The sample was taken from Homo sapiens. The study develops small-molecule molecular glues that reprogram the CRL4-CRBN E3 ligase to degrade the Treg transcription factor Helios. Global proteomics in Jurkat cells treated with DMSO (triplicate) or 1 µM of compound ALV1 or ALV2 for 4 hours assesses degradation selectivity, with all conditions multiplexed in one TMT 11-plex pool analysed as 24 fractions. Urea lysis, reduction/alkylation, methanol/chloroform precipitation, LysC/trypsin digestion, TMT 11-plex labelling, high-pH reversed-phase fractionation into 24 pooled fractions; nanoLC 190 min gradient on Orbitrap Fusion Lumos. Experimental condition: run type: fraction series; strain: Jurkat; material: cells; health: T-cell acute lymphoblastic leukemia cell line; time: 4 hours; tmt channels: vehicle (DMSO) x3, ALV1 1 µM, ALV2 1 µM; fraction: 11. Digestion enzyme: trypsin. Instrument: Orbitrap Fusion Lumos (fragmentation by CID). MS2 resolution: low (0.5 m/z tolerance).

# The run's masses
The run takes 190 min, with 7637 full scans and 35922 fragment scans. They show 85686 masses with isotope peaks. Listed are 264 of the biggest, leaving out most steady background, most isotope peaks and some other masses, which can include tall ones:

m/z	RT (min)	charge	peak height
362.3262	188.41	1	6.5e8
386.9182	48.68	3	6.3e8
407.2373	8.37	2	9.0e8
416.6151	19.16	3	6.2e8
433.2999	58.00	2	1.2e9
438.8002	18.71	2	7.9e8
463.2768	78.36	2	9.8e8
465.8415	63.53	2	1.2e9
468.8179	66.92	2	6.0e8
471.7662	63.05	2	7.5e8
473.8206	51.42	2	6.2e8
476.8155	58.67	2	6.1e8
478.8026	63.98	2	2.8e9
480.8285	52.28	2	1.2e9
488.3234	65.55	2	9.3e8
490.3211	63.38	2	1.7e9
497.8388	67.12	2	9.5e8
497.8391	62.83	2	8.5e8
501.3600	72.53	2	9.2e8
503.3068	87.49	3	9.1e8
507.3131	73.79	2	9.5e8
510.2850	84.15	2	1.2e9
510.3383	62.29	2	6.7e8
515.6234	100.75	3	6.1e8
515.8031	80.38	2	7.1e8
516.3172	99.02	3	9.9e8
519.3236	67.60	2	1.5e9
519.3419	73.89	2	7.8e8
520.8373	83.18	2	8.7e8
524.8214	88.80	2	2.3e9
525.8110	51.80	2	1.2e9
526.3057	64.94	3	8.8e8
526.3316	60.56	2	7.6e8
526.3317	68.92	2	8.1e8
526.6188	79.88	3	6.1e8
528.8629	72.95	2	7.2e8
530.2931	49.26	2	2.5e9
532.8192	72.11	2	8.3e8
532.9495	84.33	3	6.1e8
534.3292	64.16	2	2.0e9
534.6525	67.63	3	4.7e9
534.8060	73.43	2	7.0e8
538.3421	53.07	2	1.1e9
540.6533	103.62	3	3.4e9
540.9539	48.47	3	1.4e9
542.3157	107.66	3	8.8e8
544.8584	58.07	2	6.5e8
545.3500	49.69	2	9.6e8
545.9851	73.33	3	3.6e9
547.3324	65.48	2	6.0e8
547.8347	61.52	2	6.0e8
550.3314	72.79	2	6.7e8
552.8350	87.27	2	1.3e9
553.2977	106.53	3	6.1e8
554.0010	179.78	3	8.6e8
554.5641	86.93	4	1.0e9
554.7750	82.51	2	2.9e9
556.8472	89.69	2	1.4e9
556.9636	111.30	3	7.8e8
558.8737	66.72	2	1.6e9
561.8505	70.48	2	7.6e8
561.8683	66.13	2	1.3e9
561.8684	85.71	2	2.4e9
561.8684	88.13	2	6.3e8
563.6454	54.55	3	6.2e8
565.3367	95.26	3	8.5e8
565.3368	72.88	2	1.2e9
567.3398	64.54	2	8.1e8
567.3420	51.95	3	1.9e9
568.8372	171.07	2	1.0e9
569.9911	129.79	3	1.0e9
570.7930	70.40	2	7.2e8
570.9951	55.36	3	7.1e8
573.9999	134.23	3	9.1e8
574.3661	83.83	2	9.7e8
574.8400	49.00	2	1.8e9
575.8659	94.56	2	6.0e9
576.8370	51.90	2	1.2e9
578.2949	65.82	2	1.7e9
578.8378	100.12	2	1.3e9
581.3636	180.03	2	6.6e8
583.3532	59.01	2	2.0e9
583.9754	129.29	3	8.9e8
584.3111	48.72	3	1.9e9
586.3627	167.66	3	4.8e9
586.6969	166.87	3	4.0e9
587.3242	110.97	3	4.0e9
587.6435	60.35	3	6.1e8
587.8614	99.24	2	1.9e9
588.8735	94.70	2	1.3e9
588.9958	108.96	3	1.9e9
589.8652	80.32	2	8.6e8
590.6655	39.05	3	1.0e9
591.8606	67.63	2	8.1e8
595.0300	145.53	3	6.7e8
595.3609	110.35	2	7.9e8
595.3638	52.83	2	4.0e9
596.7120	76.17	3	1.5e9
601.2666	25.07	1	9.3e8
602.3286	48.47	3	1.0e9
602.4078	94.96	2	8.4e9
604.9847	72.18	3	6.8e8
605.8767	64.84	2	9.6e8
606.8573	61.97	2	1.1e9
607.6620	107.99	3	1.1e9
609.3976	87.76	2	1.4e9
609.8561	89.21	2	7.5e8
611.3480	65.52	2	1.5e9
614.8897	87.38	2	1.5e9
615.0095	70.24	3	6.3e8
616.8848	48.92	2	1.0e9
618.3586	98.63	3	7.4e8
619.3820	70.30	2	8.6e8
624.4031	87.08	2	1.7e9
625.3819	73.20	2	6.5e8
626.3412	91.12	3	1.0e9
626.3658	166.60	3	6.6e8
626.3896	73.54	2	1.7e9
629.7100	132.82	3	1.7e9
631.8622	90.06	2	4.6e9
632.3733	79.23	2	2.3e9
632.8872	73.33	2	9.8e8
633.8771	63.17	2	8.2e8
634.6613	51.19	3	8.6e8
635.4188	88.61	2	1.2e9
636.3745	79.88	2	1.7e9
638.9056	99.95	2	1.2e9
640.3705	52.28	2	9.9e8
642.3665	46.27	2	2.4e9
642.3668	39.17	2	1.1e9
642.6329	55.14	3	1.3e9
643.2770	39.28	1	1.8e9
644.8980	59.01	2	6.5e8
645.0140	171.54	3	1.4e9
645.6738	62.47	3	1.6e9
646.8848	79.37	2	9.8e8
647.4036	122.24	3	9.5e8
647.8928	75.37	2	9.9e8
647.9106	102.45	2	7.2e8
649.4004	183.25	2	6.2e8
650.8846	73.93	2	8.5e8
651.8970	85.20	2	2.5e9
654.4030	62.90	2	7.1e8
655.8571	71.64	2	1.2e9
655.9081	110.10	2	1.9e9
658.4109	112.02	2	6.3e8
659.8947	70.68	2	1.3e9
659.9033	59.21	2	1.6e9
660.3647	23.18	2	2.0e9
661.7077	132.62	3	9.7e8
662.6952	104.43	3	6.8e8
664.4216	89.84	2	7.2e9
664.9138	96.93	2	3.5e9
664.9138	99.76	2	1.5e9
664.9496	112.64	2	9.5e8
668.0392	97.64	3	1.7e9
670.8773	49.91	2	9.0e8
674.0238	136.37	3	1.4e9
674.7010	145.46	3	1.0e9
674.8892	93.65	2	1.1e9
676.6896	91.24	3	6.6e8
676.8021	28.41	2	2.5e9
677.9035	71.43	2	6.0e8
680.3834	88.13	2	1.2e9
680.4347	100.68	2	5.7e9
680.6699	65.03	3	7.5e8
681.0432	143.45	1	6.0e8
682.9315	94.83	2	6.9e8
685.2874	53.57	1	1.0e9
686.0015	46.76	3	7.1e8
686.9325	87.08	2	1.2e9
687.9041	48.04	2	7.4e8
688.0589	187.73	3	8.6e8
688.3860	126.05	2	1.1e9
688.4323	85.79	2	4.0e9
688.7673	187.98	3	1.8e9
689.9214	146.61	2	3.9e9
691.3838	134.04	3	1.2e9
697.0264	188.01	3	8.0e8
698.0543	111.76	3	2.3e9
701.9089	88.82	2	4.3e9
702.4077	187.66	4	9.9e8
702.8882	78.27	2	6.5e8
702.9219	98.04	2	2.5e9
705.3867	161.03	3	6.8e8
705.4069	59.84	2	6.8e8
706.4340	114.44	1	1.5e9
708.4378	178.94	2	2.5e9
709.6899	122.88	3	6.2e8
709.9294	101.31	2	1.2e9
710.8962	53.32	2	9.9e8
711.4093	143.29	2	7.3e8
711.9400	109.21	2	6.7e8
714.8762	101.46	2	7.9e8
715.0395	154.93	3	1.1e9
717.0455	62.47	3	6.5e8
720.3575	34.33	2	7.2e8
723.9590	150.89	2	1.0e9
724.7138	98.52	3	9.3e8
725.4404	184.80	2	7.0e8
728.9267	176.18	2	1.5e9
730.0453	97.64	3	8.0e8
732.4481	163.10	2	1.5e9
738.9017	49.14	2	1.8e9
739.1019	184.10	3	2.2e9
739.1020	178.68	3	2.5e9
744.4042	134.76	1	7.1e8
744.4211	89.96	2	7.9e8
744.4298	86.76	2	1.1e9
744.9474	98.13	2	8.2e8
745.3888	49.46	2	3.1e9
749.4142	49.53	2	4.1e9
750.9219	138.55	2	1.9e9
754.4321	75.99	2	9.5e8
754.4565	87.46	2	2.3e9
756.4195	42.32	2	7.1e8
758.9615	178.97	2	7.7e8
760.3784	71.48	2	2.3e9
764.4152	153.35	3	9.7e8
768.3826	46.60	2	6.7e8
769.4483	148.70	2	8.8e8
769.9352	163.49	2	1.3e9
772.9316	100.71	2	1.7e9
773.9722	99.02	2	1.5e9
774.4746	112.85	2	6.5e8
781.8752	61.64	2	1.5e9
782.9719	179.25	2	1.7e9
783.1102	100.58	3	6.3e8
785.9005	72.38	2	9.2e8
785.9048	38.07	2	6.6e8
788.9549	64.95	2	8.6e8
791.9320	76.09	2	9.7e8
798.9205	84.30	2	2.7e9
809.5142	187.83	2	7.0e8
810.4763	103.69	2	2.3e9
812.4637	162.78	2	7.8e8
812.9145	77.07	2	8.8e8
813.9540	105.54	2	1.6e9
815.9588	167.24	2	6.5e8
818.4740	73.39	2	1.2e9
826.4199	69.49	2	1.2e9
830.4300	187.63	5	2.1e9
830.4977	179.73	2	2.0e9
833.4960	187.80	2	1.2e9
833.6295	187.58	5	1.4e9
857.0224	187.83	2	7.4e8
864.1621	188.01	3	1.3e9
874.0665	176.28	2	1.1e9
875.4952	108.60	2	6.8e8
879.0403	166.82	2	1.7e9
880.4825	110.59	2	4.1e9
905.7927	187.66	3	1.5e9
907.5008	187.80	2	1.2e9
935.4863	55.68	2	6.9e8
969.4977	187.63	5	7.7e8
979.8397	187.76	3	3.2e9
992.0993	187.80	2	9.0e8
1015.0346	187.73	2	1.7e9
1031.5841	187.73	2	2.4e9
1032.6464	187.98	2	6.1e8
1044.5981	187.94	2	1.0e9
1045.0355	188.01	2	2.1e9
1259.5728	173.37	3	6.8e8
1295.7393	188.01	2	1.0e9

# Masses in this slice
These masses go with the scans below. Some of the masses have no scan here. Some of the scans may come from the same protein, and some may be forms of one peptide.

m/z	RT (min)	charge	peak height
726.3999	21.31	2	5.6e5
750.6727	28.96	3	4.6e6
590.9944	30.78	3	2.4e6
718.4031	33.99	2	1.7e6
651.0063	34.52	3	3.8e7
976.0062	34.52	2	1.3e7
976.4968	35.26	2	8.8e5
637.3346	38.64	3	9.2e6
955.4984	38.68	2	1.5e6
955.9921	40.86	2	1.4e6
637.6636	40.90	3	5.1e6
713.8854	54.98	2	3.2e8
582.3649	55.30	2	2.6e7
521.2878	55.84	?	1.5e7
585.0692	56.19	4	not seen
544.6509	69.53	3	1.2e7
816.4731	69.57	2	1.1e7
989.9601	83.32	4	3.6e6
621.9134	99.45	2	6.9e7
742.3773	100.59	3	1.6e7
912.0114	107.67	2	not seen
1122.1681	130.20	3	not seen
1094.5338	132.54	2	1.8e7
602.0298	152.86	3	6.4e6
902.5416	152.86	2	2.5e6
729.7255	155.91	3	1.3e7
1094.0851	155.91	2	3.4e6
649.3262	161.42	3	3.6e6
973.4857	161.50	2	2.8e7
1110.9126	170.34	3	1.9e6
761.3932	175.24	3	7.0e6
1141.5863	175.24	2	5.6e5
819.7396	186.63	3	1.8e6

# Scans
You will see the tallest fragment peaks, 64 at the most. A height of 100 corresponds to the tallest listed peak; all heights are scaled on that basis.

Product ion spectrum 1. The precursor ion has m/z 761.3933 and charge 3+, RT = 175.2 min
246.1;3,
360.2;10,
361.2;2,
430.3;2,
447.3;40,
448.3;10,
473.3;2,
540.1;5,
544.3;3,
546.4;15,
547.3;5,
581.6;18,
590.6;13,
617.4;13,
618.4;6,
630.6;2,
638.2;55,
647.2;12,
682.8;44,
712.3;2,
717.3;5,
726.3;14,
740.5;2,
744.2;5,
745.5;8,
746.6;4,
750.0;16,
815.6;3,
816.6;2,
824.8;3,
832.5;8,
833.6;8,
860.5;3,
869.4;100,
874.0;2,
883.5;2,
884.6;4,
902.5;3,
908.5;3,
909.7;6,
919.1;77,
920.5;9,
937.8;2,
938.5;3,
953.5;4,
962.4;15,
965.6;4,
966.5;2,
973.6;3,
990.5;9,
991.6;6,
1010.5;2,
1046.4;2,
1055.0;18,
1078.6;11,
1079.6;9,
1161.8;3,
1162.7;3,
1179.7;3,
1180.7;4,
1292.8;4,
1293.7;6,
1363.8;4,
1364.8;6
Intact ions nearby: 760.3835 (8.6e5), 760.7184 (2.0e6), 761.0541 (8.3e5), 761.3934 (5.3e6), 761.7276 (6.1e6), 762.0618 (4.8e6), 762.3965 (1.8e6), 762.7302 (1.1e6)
Proposed peptides:
1. [TMT6plex]-LGN[Deamidated]DFMGITLASSQAVSNAR (highly likely)
Peak annotations: 246.1 y2; 360.2 y3; 361.2 y3 M+1; 430.3 y4-NH3; 447.3 y4; 448.3 y4 M+1; 546.4 y5; 547.3 y5 M+1; 590.6 b9²⁺; 617.4 y6; 618.4 y6 M+1; 638.2 b10-H2O²⁺; 647.2 b10²⁺; 682.8 b11²⁺; 726.3 b12²⁺; 745.5 y7; 746.6 y7 M+1; 832.5 y8; 869.4 b15²⁺; 884.6 y17²⁺; 902.5 y9-NH3; 908.5 b6; 962.4 b17²⁺ or y19-NH3²⁺; 965.6 b7; 966.5 b7 M+1; 990.5 y10; 991.6 y10 M+1; 1078.6 b8; 1079.6 b8 M+1; 1162.7 b9-NH3; 1179.7 b9; 1292.8 b10; 1363.8 b11

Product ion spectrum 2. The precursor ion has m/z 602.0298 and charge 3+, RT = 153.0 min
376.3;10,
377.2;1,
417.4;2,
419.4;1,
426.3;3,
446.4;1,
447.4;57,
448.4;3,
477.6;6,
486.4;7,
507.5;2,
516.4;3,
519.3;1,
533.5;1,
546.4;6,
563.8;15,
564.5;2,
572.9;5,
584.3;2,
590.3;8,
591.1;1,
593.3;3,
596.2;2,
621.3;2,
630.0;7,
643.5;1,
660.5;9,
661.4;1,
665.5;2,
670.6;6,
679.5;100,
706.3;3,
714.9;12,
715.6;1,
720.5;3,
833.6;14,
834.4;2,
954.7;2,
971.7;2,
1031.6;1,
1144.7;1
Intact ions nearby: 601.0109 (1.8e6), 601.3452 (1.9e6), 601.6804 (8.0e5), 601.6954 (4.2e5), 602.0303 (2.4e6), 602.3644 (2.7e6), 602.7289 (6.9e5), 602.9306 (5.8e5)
Proposed peptides:
1. [TMT6plex]-AFASNLPTLNVAK[TMT6plex] (almost certain)
Peak annotations: 376.3 y1; 377.2 y1 M+1; 417.4 b6²⁺; 447.4 y2; 448.4 b2; 477.6 y7-H2O²⁺; 486.4 y7²⁺; 507.5 b8-H2O²⁺; 516.4 b8²⁺; 546.4 y3; 563.8 b9-H2O²⁺; 572.9 b9²⁺; 596.2 prec-H2O³⁺; 630.0 b10²⁺; 660.5 y4; 661.4 y4 M+1; 714.9 b12²⁺; 720.5 b5; 833.6 b6; 834.4 b6 M+1; 971.7 y7; 1031.6 b8; 1144.7 b9

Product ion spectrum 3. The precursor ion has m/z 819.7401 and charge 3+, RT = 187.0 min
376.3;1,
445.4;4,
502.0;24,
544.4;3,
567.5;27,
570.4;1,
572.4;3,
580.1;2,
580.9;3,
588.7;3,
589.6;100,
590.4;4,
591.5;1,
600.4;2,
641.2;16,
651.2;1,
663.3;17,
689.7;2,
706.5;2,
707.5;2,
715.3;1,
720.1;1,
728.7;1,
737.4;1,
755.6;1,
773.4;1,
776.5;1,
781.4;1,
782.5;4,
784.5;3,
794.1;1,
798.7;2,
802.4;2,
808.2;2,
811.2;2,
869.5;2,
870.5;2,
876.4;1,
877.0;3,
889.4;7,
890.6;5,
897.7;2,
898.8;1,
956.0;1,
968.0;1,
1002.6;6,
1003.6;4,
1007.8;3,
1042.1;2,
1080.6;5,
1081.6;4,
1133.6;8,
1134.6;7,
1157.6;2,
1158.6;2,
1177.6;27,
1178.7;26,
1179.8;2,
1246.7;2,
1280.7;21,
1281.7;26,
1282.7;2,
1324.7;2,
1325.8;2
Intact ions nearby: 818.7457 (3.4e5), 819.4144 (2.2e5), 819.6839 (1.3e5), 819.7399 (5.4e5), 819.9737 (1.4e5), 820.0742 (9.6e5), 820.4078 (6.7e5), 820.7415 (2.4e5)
Proposed peptides:
1. [TMT6plex]-C[Carbamidomethyl]PLC[Carbamidomethyl]ELMFPPNYDQSK[TMT6plex] (almost certain)
Peak annotations: 445.4 y2-H2O; 502.0 b6²⁺; 567.5 b7²⁺; 572.4 a3; 589.6 y8²⁺; 641.2 b8²⁺; 663.3 y9²⁺; 706.5 y4; 869.5 y5; 889.4 b5; 890.6 b5 M+1; 1002.6 b6; 1003.6 b6 M+1; 1080.6 y7; 1081.6 y7 M+1; 1133.6 b7; 1134.6 b7 M+1; 1177.6 y8; 1280.7 b8; 1324.7 y9; 1325.8 y9 M+1

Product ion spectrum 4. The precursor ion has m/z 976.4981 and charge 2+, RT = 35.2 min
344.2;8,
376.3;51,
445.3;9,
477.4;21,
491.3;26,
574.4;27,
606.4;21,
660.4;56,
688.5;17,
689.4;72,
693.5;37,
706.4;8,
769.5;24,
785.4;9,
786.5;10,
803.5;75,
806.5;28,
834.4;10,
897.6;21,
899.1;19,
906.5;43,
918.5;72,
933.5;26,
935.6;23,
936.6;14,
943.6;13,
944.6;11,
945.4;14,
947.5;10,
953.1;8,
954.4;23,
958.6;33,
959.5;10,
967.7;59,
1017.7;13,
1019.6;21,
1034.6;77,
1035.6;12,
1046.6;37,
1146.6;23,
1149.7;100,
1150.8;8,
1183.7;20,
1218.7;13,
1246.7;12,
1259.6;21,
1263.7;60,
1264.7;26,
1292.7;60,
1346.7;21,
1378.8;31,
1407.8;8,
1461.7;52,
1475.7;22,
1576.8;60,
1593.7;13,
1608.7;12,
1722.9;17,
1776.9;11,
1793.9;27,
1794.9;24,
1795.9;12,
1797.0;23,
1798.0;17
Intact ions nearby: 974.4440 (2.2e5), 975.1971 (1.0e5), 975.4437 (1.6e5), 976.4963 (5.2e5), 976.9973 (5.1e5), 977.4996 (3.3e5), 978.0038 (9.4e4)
Proposed peptides:
1. [TMT6plex]-NTENN[Deamidated]DVEISETK[TMT6plex] (more likely than not)
2. [TMT6plex]-NTEN[Deamidated]NDVEISETK[TMT6plex] (less likely)
Peak annotations for the first candidate: 344.2 b1; 376.3 y1; 445.3 b2; 477.4 y2; 574.4 b3; 606.4 y3; 660.4 a4; 688.5 b4; 693.5 y4; 785.4 b5-H2O; 786.5 b5-NH3; 803.5 b5; 806.5 y5; 918.5 b6; 935.6 y6; 936.6 y6 M+1; 967.7 prec-H2O²⁺; 1017.7 y7-NH3 or b7; 1034.6 y7; 1035.6 y7 M+1; 1146.6 b8; 1149.7 y8; 1150.8 y8 M+1; 1246.7 y9-H2O; 1259.6 b9; 1264.7 y9; 1346.7 b10; 1378.8 y10; 1475.7 b11; 1576.8 b12; 1608.7 y12

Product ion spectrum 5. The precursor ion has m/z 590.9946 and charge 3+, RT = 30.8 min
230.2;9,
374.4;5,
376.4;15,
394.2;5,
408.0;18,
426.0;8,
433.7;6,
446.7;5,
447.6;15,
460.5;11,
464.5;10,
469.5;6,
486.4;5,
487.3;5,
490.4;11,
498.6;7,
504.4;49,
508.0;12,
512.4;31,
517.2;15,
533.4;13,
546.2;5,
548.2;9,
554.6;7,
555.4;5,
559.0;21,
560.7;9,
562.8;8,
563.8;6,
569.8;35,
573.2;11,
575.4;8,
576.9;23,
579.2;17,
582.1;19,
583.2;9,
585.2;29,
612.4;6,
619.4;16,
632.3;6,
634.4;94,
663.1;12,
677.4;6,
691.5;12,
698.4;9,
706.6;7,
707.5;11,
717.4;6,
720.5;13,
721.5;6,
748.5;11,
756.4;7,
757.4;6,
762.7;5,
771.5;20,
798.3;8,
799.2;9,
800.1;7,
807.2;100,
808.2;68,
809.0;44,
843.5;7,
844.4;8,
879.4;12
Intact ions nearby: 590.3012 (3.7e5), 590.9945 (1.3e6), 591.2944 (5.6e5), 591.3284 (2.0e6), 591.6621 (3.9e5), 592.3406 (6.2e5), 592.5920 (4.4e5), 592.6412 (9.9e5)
Proposed peptides:
1. [TMT6plex]-C[Carbamidomethyl]K[TMT6plex]FEEDQK[TMT6plex] (almost certain)
Peak annotations: 376.4 y1; 486.4 y2-H2O; 487.3 y2-NH3; 504.4 y2; 512.4 b4²⁺; 576.9 b5²⁺; 585.2 prec-H2O³⁺; 619.4 y3; 634.4 b6²⁺; 691.5 y7²⁺; 698.4 b7²⁺; 748.5 y4

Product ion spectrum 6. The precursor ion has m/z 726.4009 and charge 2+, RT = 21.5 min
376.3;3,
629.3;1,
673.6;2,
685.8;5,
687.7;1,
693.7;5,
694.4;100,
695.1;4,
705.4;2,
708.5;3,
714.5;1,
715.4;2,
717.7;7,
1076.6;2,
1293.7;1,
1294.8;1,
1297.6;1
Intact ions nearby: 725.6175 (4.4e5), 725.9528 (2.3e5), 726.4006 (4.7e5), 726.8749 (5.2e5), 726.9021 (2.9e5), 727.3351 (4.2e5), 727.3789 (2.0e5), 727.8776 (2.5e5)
Proposed peptides:
1. [TMT6plex]-NNQETM[Oxidation]IK[TMT6plex] (highly likely)
Peak annotations: 376.3 y1; 715.4 b4; 717.7 prec-H2O²⁺; 1076.6 b7

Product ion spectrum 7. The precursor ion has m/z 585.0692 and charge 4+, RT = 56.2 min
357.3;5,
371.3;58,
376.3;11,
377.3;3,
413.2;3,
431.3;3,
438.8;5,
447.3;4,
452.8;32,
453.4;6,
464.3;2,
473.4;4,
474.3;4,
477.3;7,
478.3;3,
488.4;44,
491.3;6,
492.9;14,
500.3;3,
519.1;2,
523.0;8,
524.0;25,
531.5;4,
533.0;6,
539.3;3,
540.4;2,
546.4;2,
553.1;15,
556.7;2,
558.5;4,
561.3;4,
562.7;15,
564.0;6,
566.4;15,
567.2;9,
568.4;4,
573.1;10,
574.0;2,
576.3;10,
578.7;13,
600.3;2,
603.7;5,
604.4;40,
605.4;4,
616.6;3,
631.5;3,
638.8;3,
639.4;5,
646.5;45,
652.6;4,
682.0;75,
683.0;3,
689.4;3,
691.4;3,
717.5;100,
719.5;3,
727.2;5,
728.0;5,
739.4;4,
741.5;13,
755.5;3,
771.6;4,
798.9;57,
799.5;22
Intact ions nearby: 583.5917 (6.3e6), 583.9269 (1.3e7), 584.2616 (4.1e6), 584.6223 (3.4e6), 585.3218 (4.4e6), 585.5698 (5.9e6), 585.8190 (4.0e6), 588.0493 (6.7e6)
Proposed peptides:
1. [TMT6plex]-SSSLHYAAC[Carbamidomethyl]FGRPQVAK[TMT6plex] (almost certain)
Peak annotations: 371.3 b5²⁺; 376.3 y1; 377.3 y1 M+1; 447.3 y2; 452.8 b6²⁺; 488.4 b7²⁺; 491.3 b3; 492.9 y7²⁺; 523.0 b12³⁺; 524.0 b8²⁺; 546.4 y3; 566.4 y8²⁺; 576.3 a4; 604.4 b4; 605.4 b4 M+1; 646.5 y9²⁺; 682.0 y10²⁺; 717.5 y11²⁺; 741.5 b5; 771.6 y5; 798.9 y12²⁺

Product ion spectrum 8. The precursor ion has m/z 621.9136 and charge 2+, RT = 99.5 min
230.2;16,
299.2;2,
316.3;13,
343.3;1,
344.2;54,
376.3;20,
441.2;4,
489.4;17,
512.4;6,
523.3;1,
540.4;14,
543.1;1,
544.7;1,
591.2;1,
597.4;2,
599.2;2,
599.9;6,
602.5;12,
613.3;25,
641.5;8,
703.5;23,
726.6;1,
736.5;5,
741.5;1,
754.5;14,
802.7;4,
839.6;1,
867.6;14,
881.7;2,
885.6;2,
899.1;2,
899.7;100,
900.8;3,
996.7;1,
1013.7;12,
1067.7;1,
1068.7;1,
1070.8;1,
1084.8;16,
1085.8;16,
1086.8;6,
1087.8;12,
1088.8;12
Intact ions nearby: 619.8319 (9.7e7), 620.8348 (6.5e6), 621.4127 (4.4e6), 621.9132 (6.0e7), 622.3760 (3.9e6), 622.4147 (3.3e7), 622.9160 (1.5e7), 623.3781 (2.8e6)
Proposed peptides:
1. [TMT6plex]-NPVTLLK[TMT6plex] (almost certain)
Peak annotations: 316.3 a1; 344.2 b1; 376.3 y1; 441.2 b2; 489.4 y2; 512.4 a3; 523.3 b3-NH3; 540.4 b3; 602.5 y3; 641.5 b4; 703.5 y4; 736.5 b5-H2O; 754.5 b5; 802.7 y5; 867.6 b6; 881.7 y6-H2O; 899.7 y6; 900.8 y6 M+1

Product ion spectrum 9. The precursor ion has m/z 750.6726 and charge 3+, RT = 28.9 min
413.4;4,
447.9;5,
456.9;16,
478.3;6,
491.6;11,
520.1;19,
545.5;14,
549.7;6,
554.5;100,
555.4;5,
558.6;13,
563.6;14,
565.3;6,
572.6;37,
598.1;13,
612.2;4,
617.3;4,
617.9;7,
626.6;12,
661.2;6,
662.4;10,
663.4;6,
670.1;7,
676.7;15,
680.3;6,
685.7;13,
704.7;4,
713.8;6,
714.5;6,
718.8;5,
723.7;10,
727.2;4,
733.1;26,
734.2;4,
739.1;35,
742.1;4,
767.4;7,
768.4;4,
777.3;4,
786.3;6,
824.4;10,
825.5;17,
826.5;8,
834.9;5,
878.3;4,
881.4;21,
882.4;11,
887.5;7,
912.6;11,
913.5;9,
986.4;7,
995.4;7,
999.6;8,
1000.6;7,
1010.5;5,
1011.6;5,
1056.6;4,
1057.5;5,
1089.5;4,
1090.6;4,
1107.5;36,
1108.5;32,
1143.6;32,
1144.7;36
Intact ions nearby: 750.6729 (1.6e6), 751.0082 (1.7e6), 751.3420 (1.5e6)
Proposed peptides:
1. [TMT6plex]-LATM[Oxidation]YSSGSPEGGSDSSESR (almost certain)
Peak annotations: 456.9 b6²⁺; 478.3 y4; 545.5 y11-H2O²⁺; 554.5 y11²⁺; 565.3 y5; 572.6 b9²⁺; 598.1 y12²⁺; 626.6 y13²⁺; 662.4 b4; 676.7 b11-H2O²⁺; 680.3 y6; 685.7 b11²⁺; 767.4 y7; 768.4 y7 M+1; 824.4 y8; 825.5 b5; 826.5 b5 M+1; 881.4 y9; 882.4 y9 M+1; 912.6 b6; 999.6 b7; 1010.5 y10; 1056.6 b8; 1089.5 y11-H2O; 1107.5 y11; 1108.5 y11 M+1; 1143.6 b9

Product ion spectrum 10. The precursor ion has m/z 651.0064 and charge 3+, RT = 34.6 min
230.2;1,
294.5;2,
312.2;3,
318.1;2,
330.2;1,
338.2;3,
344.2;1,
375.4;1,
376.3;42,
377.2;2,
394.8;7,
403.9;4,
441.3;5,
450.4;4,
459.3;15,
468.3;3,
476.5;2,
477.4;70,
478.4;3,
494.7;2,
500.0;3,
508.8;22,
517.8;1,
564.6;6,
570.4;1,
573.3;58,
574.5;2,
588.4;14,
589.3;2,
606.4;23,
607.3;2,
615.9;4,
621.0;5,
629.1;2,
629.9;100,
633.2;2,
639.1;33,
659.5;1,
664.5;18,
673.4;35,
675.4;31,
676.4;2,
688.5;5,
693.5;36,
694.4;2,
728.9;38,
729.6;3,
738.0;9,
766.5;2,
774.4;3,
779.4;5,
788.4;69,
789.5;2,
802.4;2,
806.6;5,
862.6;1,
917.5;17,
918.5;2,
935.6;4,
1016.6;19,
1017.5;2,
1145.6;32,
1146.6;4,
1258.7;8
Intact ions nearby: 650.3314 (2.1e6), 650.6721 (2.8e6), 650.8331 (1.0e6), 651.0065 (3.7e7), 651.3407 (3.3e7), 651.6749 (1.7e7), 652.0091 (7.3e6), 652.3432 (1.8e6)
Proposed peptides:
1. [TMT6plex]-NTENNDVEISETK[TMT6plex] (almost certain)
Peak annotations: 376.3 y1; 377.2 y1 M+1; 403.9 y5²⁺; 450.4 b6-H2O²⁺; 468.3 y6²⁺; 477.4 y2; 478.4 y2 M+1; 508.8 b7²⁺ or y7-H2O²⁺; 573.3 b8²⁺; 588.4 y3-H2O; 589.3 y3-H2O M+1; 606.4 y3; 607.3 y3 M+1; 621.0 b9-H2O²⁺; 629.9 b9²⁺; 664.5 b10-H2O²⁺; 673.4 b10²⁺; 675.4 y4-H2O; 688.5 b4; 693.5 y4; 694.4 y4 M+1; 728.9 b11-H2O²⁺; 738.0 b11²⁺; 774.4 a5; 779.4 b12-H2O²⁺; 788.4 b12²⁺; 802.4 b5; 806.6 y5; 917.5 b6; 918.5 b6 M+1; 935.6 y6; 1016.6 b7 or y7-H2O; 1145.6 b8; 1146.6 b8 M+1; 1258.7 b9

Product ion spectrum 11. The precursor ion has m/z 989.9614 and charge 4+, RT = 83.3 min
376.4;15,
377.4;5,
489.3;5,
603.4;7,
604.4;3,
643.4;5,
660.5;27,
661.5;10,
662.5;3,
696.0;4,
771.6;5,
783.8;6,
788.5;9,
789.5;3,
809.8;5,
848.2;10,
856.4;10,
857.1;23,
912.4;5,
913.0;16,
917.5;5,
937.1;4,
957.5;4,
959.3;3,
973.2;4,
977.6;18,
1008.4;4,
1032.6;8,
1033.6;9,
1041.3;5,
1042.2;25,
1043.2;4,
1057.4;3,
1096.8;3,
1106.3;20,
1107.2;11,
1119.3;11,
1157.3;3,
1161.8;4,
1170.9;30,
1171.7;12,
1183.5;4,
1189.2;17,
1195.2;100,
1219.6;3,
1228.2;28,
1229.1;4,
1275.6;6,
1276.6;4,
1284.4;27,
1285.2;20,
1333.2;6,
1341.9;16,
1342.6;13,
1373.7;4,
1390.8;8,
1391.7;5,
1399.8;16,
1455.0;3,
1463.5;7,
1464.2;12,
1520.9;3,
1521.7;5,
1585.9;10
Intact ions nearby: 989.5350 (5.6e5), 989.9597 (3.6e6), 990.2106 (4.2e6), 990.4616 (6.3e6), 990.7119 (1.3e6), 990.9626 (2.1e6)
Proposed peptides:
1. [TMT6plex]-K[TMT6plex]FVEEEDDDEEEEEENLDDQDEQGNLK[TMT6plex] (almost certain)
Peak annotations: 376.4 y1; 377.4 y1 M+1; 489.3 y2; 603.4 y3; 604.4 y3 M+1; 643.4 y4-NH3; 660.5 y4; 661.5 y4 M+1; 696.0 y10²⁺; 788.5 y5; 789.5 y5 M+1; 848.2 b10²⁺; 917.5 y6; 1106.3 b14²⁺; 1170.9 b15²⁺; 1275.6 y9; 1276.6 y9 M+1; 1284.4 b17²⁺; 1341.9 b18²⁺; 1373.7 y10-NH3; 1463.5 b20²⁺; 1520.9 b21²⁺

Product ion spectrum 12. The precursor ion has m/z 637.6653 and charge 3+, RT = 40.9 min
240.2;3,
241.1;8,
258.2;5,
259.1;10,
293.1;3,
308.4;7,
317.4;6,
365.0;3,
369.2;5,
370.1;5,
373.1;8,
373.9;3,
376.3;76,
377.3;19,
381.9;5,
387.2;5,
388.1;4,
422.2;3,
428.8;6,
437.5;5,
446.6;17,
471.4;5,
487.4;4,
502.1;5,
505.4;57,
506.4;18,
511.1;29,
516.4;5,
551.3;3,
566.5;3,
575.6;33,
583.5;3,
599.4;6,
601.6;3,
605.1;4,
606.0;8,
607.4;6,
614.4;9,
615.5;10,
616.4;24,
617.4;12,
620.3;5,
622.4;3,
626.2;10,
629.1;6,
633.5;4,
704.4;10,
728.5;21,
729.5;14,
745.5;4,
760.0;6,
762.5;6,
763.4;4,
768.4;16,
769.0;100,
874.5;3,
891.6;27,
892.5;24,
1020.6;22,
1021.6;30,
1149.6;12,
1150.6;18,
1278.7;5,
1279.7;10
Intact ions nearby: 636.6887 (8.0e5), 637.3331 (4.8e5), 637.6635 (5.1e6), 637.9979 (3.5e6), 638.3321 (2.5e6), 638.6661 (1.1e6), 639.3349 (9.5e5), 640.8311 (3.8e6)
Proposed peptides:
1. [TMT6plex]-IQQEYEEEQEK[TMT6plex] (almost certain)
Peak annotations: 317.4 y3²⁺; 376.3 y1; 377.3 y1 M+1; 381.9 y4²⁺; 446.6 y5²⁺ or b5²⁺; 471.4 b2; 487.4 y2-H2O; 505.4 y2; 506.4 y2 M+1; 511.1 b6²⁺ or y6²⁺; 566.5 b7-H2O²⁺; 575.6 b7²⁺; 599.4 b3; 615.5 y3-H2O; 616.4 y3-NH3; 617.4 y3-NH3 M+1; 633.5 y3; 728.5 b4; 745.5 y4-NH3; 762.5 y4; 763.4 y4 M+1; 768.4 b10²⁺; 891.6 b5 or y5; 1020.6 y6 or b6; 1149.6 b7; 1278.7 b8

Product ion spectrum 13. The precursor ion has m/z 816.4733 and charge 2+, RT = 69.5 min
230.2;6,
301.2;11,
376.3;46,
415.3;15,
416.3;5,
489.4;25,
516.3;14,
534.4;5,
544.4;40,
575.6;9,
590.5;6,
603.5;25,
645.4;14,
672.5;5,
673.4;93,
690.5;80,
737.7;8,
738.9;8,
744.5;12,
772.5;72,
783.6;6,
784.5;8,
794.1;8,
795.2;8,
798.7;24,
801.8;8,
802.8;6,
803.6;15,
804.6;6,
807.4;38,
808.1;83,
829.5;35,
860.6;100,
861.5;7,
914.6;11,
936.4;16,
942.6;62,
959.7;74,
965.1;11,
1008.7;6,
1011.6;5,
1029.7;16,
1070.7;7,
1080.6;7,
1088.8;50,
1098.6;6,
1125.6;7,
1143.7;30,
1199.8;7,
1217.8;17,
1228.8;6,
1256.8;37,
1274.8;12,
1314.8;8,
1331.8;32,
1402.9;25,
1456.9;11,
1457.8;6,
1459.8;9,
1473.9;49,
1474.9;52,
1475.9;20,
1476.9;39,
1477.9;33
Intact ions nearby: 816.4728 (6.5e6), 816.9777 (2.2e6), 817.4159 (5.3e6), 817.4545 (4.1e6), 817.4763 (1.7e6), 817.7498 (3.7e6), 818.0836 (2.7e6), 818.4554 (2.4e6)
Proposed peptides:
1. [TMT6plex]-ANEEVGISNLK[TMT6plex] (almost certain)
Peak annotations: 301.2 b1; 376.3 y1; 415.3 b2; 416.3 b2 M+1; 489.4 y2; 516.3 a3; 544.4 b3; 603.5 y3; 645.4 a4; 672.5 y4-H2O; 673.4 b4; 690.5 y4; 744.5 a5; 772.5 b5; 803.6 y5; 804.6 y5 M+1; 807.4 prec-H2O²⁺; 829.5 b6; 860.6 y6; 861.5 y6 M+1; 914.6 a7; 942.6 b7; 959.7 y7; 1011.6 b8-H2O; 1029.7 b8; 1070.7 y8-H2O; 1088.8 y8; 1125.6 b9-H2O; 1143.7 b9; 1199.8 y9-H2O; 1217.8 y9; 1228.8 a10; 1256.8 b10; 1314.8 y10-NH3; 1331.8 y10

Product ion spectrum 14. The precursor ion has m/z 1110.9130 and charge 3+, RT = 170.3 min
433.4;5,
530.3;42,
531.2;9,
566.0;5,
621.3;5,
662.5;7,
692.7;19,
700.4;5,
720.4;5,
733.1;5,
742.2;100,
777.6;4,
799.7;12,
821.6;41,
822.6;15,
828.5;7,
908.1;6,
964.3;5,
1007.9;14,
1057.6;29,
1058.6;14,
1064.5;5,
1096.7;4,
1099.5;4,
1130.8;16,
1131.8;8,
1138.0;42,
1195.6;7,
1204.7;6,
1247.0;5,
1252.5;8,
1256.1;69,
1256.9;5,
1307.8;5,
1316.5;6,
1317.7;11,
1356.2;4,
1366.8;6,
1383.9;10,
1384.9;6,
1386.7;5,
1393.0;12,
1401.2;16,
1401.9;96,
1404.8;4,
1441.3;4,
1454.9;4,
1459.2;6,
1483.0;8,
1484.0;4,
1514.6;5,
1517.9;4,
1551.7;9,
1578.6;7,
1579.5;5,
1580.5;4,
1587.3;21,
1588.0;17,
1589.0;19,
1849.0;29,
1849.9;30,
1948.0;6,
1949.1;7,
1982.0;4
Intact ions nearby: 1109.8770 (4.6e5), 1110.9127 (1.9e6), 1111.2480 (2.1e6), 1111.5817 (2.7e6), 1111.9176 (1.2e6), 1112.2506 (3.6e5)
Proposed peptides:
1. [TMT6plex]-GQDGLQNDFLSISEDVPRPPDTVSTGK[TMT6plex] (almost certain)
Peak annotations: 433.4 y2; 530.3 b3; 531.2 b3 M+1; 566.0 y9²⁺; 621.3 y4; 692.7 y11²⁺; 700.4 b5; 720.4 y5; 742.2 y12²⁺; 799.7 y13²⁺; 821.6 y6; 822.6 y6 M+1; 828.5 b6; 964.3 y16²⁺; 1007.9 y17²⁺; 1057.6 b8; 1058.6 b8 M+1; 1130.8 y9; 1131.8 y9 M+1; 1138.0 y19²⁺; 1204.7 b9; 1256.1 b21²⁺; 1316.5 y22²⁺; 1317.7 b10; 1366.8 y11-NH3; 1383.9 y11; 1384.9 y11 M+1; 1386.7 b11-H2O; 1401.2 y24²⁺; 1404.8 b11; 1483.0 y12; 1484.0 y12 M+1; 1517.9 b12; 1849.0 b15; 1849.9 b15 M+1; 1948.0 b16; 1949.1 b16 M+1

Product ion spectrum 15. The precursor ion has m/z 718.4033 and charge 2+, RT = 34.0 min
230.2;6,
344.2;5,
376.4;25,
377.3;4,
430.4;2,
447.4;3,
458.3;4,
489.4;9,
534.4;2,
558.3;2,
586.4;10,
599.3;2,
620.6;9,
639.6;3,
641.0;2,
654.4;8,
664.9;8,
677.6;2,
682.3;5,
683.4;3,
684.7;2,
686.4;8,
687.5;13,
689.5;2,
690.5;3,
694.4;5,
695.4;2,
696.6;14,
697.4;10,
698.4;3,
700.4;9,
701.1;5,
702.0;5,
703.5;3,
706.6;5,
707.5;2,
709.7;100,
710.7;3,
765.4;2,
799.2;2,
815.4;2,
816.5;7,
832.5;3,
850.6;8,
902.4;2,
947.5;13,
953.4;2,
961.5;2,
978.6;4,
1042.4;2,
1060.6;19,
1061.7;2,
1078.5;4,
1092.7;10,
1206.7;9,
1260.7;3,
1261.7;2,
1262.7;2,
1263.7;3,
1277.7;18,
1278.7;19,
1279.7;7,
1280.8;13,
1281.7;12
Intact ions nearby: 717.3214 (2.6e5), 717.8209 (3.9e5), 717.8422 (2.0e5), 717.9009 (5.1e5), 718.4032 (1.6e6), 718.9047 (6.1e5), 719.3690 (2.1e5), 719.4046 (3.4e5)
Proposed peptides:
1. [TMT6plex]-NNQETMIK[TMT6plex] (almost certain)
Peak annotations: 344.2 b1; 376.4 y1; 377.3 y1 M+1; 430.4 a2; 458.3 b2; 489.4 y2; 558.3 a3; 586.4 b3; 620.6 y3; 687.5 a4; 703.5 y4-H2O; 709.7 prec-H2O²⁺; 816.5 b5; 832.5 y5-H2O; 850.6 y5; 947.5 b6; 961.5 y6-NH3; 978.6 y6; 1060.6 b7; 1061.7 b7 M+1; 1092.7 y7

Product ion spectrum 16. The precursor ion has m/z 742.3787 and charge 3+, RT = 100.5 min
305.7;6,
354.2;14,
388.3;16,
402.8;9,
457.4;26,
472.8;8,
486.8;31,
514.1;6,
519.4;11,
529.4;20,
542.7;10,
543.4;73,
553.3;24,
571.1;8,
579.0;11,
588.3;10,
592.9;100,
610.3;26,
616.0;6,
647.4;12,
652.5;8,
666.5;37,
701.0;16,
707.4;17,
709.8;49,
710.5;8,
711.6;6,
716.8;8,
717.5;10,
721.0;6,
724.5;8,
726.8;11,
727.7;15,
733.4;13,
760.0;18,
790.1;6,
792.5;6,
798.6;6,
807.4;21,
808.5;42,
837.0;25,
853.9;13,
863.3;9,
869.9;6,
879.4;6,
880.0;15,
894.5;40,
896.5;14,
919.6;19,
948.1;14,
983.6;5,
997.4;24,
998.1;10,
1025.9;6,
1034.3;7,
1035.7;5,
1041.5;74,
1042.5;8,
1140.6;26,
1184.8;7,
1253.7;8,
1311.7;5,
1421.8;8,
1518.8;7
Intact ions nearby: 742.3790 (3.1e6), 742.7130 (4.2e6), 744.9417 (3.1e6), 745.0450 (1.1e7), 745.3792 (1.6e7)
Proposed peptides:
1. [TMT6plex]-DAHGPPPALVFSC[Carbamidomethyl]QMGVGR (almost certain)
Peak annotations: 305.7 b4²⁺; 354.2 b5²⁺; 388.3 y4; 402.8 b6²⁺; 486.8 b8²⁺; 519.4 y5; 543.4 b9²⁺; 553.3 b3; 571.1 y10²⁺; 592.9 b10²⁺; 610.3 b4; 647.4 y6; 666.5 b11²⁺; 701.0 b12-H2O²⁺; 707.4 b5; 709.8 b12²⁺; 760.0 y14²⁺; 790.1 b13²⁺; 807.4 y7; 808.5 y15²⁺; 837.0 y16²⁺; 853.9 b14²⁺; 894.5 y8; 896.5 y17-H2O²⁺; 919.6 b15²⁺; 948.1 b16²⁺; 997.4 b17²⁺; 1025.9 b18²⁺; 1041.5 y9; 1042.5 y9 M+1; 1140.6 y10; 1184.8 b10; 1253.7 y11; 1421.8 y13; 1518.8 y14

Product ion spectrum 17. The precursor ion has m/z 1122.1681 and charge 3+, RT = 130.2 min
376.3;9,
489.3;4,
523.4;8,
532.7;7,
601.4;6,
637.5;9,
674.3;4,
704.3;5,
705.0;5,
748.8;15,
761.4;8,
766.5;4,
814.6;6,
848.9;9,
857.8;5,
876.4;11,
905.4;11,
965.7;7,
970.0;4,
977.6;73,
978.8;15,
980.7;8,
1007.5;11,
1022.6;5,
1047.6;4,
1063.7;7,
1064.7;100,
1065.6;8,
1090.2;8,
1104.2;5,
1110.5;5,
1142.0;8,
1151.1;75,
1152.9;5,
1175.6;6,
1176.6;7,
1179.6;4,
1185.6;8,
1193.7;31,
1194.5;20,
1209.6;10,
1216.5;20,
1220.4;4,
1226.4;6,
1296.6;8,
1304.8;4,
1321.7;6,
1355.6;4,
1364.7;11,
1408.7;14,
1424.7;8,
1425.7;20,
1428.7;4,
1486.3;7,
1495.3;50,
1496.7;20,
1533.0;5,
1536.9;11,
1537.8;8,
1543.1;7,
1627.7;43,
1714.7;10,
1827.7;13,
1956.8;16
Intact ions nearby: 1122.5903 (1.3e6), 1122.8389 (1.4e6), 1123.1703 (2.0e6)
Proposed peptides:
1. [TMT6plex]-EEIC[Carbamidomethyl]DMDSSEAMSLESQESPNENFK[TMT6plex] (almost certain)
Peak annotations: 376.3 y1; 489.3 y6²⁺; 523.4 y2; 601.4 b3; 637.5 y3; 705.0 y10²⁺; 748.8 b11²⁺; 761.4 b4; 766.5 y4; 814.6 b12²⁺; 848.9 b13-H2O²⁺; 857.8 b13²⁺; 876.4 b5; 905.4 b14-H2O²⁺; 970.0 b15-H2O²⁺; 977.6 y6; 1007.5 b6; 1022.6 b16²⁺; 1047.6 y7-NH3; 1064.7 y7; 1065.6 y7 M+1; 1142.0 b18-H2O²⁺; 1151.1 b18²⁺; 1175.6 y8-H2O; 1176.6 y8-NH3; 1179.6 y19²⁺; 1185.6 b19-H2O²⁺; 1193.7 y8; 1209.6 b8; 1296.6 b9; 1304.8 y9-NH3; 1321.7 y9; 1355.6 b22-H2O²⁺; 1364.7 b22²⁺; 1408.7 y10; 1425.7 b10; 1486.3 b24-H2O²⁺; 1495.3 b24²⁺; 1496.7 b11; 1627.7 b12; 1714.7 b13; 1827.7 b14; 1956.8 b15

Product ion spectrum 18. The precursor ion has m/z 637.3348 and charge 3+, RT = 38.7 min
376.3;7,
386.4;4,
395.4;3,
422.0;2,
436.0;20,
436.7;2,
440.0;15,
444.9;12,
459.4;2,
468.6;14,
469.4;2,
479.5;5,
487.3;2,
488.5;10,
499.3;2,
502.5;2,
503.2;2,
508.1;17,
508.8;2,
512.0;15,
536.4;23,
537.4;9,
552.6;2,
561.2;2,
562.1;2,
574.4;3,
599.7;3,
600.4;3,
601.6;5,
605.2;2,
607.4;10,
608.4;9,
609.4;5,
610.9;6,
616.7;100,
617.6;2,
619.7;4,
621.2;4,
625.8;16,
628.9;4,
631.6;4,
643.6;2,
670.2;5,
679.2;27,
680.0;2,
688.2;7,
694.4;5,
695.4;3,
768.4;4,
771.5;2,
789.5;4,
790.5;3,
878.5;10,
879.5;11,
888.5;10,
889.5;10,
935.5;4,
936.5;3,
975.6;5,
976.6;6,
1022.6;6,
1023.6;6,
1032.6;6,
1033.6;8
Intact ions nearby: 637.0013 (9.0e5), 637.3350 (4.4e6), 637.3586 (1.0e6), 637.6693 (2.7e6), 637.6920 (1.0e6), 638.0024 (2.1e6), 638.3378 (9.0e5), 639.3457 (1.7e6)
Proposed peptides:
1. [TMT6plex]-MAAAGGTVSGPSSAC[Carbamidomethyl]K[TMT6plex] (almost certain)
Peak annotations: 376.3 y1; 436.0 b8-H2O²⁺; 440.0 y6²⁺; 444.9 b8²⁺; 488.5 b9²⁺; 508.1 b10-H2O²⁺; 512.0 y8²⁺; 536.4 y2; 537.4 y2 M+1; 574.4 b4; 607.4 y3; 694.4 y4; 771.5 b7-H2O; 789.5 b7; 790.5 b7 M+1; 878.5 y6; 888.5 b8; 935.5 y7; 975.6 b9; 1022.6 y8; 1032.6 b10

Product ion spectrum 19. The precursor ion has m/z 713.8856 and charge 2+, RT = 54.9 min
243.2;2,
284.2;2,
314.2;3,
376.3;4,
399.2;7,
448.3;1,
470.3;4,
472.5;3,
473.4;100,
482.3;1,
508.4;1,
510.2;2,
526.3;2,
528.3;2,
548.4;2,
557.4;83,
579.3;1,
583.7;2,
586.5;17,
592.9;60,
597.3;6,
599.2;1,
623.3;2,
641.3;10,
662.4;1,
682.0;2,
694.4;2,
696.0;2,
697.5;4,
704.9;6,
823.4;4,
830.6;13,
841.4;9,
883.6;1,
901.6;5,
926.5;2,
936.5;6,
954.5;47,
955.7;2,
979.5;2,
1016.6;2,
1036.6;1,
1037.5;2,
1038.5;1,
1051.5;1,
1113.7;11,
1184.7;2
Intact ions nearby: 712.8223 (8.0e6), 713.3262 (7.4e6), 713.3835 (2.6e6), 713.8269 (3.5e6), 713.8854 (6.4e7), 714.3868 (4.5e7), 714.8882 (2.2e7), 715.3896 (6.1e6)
Proposed peptides:
1. LEAPDADELPK[TMT6plex] (almost certain)
Peak annotations: 314.2 b3; 376.3 y1; 473.4 y2; 508.4 b5-H2O; 526.3 b5; 548.4 y8-H2O²⁺; 557.4 y8²⁺; 586.5 y3; 592.9 y9²⁺; 597.3 b6; 694.4 b7-H2O; 697.5 y4-H2O; 704.9 prec-H2O²⁺; 823.4 b8-H2O; 830.6 y5; 841.4 b8; 901.6 y6; 936.5 b9-H2O; 954.5 b9; 955.7 b9 M+1; 1016.6 y7; 1051.5 b10; 1113.7 y8; 1184.7 y9

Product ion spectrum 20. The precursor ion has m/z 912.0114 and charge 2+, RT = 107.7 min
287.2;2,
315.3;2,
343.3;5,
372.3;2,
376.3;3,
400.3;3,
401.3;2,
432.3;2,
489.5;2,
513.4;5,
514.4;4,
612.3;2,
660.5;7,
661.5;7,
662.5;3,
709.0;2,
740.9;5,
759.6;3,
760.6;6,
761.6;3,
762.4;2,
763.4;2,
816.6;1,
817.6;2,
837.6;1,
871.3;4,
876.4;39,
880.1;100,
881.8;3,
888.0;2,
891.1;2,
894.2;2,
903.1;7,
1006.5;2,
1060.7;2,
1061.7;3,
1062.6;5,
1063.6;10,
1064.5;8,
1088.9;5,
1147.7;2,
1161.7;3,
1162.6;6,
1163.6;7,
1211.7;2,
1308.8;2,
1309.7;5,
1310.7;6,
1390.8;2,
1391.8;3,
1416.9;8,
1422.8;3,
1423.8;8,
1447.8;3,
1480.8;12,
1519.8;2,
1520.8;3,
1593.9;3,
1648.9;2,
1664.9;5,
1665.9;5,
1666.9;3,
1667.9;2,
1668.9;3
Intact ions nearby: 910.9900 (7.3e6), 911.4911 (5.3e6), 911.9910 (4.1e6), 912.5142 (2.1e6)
Proposed peptides:
1. [TMT6plex]-LPTASTC[Carbamidomethyl]M[Oxidation]NLLK[TMT6plex] (highly likely)
Peak annotations: 343.3 b1; 376.3 y1; 489.5 y2; 513.4 a3; 740.9 y11²⁺; 903.1 prec-H2O²⁺; 1006.5 y6-NH3; 1211.7 y8; 1447.8 b11; 1480.8 y11

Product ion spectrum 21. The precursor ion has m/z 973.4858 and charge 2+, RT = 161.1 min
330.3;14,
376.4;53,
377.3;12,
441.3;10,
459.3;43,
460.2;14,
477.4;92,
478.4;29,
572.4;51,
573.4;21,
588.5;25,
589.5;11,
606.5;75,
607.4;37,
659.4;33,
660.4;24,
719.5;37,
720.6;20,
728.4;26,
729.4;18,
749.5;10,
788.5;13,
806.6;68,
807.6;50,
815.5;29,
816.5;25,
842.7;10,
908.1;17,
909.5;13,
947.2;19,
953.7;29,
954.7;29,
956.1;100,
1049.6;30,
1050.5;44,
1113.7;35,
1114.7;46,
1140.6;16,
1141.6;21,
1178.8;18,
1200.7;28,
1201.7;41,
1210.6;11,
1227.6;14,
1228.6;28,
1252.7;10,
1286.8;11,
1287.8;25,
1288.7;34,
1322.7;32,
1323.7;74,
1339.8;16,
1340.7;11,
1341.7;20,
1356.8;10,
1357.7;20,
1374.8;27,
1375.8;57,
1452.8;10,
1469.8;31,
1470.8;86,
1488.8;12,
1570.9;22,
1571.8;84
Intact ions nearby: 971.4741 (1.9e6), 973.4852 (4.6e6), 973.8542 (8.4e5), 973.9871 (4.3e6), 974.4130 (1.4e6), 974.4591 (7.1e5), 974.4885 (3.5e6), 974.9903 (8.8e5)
Proposed peptides:
1. [Acetyl]-SSLEISSSC[Carbamidomethyl]FSLETK[TMT6plex] (almost certain)
Peak annotations: 330.3 b3; 376.4 y1; 377.3 y1 M+1; 441.3 b4-H2O; 459.3 b4; 460.2 b4 M+1; 477.4 y2; 478.4 y2 M+1; 572.4 b5; 573.4 b5 M+1; 588.5 y3-H2O; 589.5 y3-H2O M+1; 606.5 y3; 607.4 y3 M+1; 659.4 b6; 719.5 y4; 720.6 y4 M+1; 728.4 b7-H2O; 788.5 y5-H2O; 806.6 y5; 815.5 b8-H2O; 953.7 y6; 1113.7 y7; 1140.6 b10; 1200.7 y8; 1227.6 b11; 1287.8 y9; 1322.7 b12-H2O; 1340.7 b12; 1356.8 y10-H2O; 1357.7 y10-NH3; 1374.8 y10; 1469.8 b13; 1570.9 b14

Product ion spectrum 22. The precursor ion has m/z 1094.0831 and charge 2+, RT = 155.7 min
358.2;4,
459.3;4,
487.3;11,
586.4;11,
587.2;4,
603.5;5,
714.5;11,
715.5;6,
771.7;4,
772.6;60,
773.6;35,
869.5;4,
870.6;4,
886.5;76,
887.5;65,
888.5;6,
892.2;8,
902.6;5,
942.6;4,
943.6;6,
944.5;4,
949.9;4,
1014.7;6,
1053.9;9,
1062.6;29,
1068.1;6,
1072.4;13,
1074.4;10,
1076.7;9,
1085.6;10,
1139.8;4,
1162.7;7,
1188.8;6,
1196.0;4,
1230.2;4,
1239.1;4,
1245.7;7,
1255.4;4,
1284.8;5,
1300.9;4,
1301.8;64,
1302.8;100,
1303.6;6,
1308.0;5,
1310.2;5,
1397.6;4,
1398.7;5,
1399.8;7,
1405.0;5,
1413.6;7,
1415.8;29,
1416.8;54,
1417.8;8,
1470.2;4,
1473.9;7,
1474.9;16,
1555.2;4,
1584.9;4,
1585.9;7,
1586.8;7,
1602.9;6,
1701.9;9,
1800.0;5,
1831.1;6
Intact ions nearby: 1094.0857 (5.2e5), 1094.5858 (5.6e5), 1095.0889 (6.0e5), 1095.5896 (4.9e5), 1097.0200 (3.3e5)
Proposed peptides:
1. [TMT6plex]-QEVQGDGPFLDGINVTIR (almost certain)
Peak annotations: 358.2 b1; 459.3 a2; 487.3 b2; 586.4 b3; 587.2 b3 M+1; 714.5 b4; 715.5 y6; 772.6 y7; 773.6 y7 M+1; 870.6 y8-NH3; 886.5 b6; 943.6 b7; 944.5 b7 M+1; 1284.8 y12-NH3; 1300.9 b10; 1301.8 y12; 1399.8 y13-NH3; 1415.8 b11; 1416.8 y13; 1417.8 y13 M+1; 1473.9 y14; 1584.9 y15-NH3; 1585.9 b13; 1586.8 b13 M+1

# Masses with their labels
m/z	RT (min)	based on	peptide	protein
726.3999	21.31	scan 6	[TMT6plex]-NNQETM[Oxidation]IK[TMT6plex]	RIF1
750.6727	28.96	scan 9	[TMT6plex]-LATM[Oxidation]YSSGSPEGGSDSSESR	HECTD1
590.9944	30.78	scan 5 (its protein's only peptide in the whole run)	[TMT6plex]-C[Carbamidomethyl]K[TMT6plex]FEEDQK[TMT6plex]	DDX31 (rests on one peptide)
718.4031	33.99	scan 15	[TMT6plex]-NNQETMIK[TMT6plex]	RIF1
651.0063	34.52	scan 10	[TMT6plex]-NTENNDVEISETK[TMT6plex]	RIF1
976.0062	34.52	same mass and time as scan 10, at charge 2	[TMT6plex]-NTENNDVEISETK[TMT6plex]	RIF1
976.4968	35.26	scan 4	[TMT6plex]-NTENN[Deamidated]DVEISETK[TMT6plex] (site uncertain)	RIF1
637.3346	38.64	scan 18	[TMT6plex]-MAAAGGTVSGPSSAC[Carbamidomethyl]K[TMT6plex]	HECTD1
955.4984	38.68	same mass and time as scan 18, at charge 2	[TMT6plex]-MAAAGGTVSGPSSAC[Carbamidomethyl]K[TMT6plex]	HECTD1
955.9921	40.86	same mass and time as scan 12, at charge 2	[TMT6plex]-IQQEYEEEQEK[TMT6plex]	CSPP1
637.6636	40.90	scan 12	[TMT6plex]-IQQEYEEEQEK[TMT6plex]	CSPP1
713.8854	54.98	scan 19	LEAPDADELPK[TMT6plex]	ACO2
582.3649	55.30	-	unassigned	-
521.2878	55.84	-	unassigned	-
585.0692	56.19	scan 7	[TMT6plex]-SSSLHYAAC[Carbamidomethyl]FGRPQVAK[TMT6plex]	HECTD1
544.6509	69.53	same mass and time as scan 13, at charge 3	[TMT6plex]-ANEEVGISNLK[TMT6plex]	CSPP1
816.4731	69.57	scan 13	[TMT6plex]-ANEEVGISNLK[TMT6plex]	CSPP1
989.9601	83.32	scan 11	[TMT6plex]-K[TMT6plex]FVEEEDDDEEEEEENLDDQDEQGNLK[TMT6plex]	SUPT6H
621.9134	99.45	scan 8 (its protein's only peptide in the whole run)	[TMT6plex]-NPVTLLK[TMT6plex]	SKA2 (rests on one peptide)
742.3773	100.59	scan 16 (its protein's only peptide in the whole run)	[TMT6plex]-DAHGPPPALVFSC[Carbamidomethyl]QMGVGR	PALD1 (rests on one peptide)
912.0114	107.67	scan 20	[TMT6plex]-LPTASTC[Carbamidomethyl]M[Oxidation]NLLK[TMT6plex]	UBE3C
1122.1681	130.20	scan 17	[TMT6plex]-EEIC[Carbamidomethyl]DMDSSEAMSLESQESPNENFK[TMT6plex]	RIF1
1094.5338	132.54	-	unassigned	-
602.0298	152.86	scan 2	[TMT6plex]-AFASNLPTLNVAK[TMT6plex]	BICRA
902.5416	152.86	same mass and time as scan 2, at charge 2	[TMT6plex]-AFASNLPTLNVAK[TMT6plex]	BICRA
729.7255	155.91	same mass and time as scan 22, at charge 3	[TMT6plex]-QEVQGDGPFLDGINVTIR	UBE3C
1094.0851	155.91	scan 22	[TMT6plex]-QEVQGDGPFLDGINVTIR	UBE3C
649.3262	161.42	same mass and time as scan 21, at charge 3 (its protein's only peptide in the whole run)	[Acetyl]-SSLEISSSC[Carbamidomethyl]FSLETK[TMT6plex]	MOCS2 (rests on one peptide)
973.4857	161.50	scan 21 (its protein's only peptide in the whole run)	[Acetyl]-SSLEISSSC[Carbamidomethyl]FSLETK[TMT6plex]	MOCS2 (rests on one peptide)
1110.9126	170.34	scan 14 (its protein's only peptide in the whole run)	[TMT6plex]-GQDGLQNDFLSISEDVPRPPDTVSTGK[TMT6plex]	PUS7 (rests on one peptide)
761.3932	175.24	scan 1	[TMT6plex]-LGN[Deamidated]DFMGITLASSQAVSNAR	GLOD4 (or a close relative)
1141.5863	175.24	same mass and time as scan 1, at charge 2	[TMT6plex]-LGN[Deamidated]DFMGITLASSQAVSNAR	GLOD4 (or a close relative)
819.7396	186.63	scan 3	[TMT6plex]-C[Carbamidomethyl]PLC[Carbamidomethyl]ELMFPPNYDQSK[TMT6plex]	TAX1BP1

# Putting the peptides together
- Scans 4, 6, 10, 15 and 17: 3 peptides of Telomere-associated protein RIF1 (RIF1, Q5UIP0). These scans cover residues 1251-1258, 1751-1763 and 1836-1860 of its 2472 residues.
- Scans 7, 9 and 18: 3 peptides of E3 ubiquitin-protein ligase HECTD1 (HECTD1, Q9ULT8). These scans cover residues 240-255, 428-444 and 702-721 of its 2610 residues.
- Scans 12 and 13: 2 peptides of Centrosome and spindle pole-associated protein 1 (CSPP1, Q1MSJ5). These scans cover residues 279-289 and 810-820 of its 1256 residues.
- Scans 20 and 22: 2 peptides of Ubiquitin-protein ligase E3C (UBE3C, Q15386). These scans cover residues 711-728 and 1045-1056 of its 1083 residues.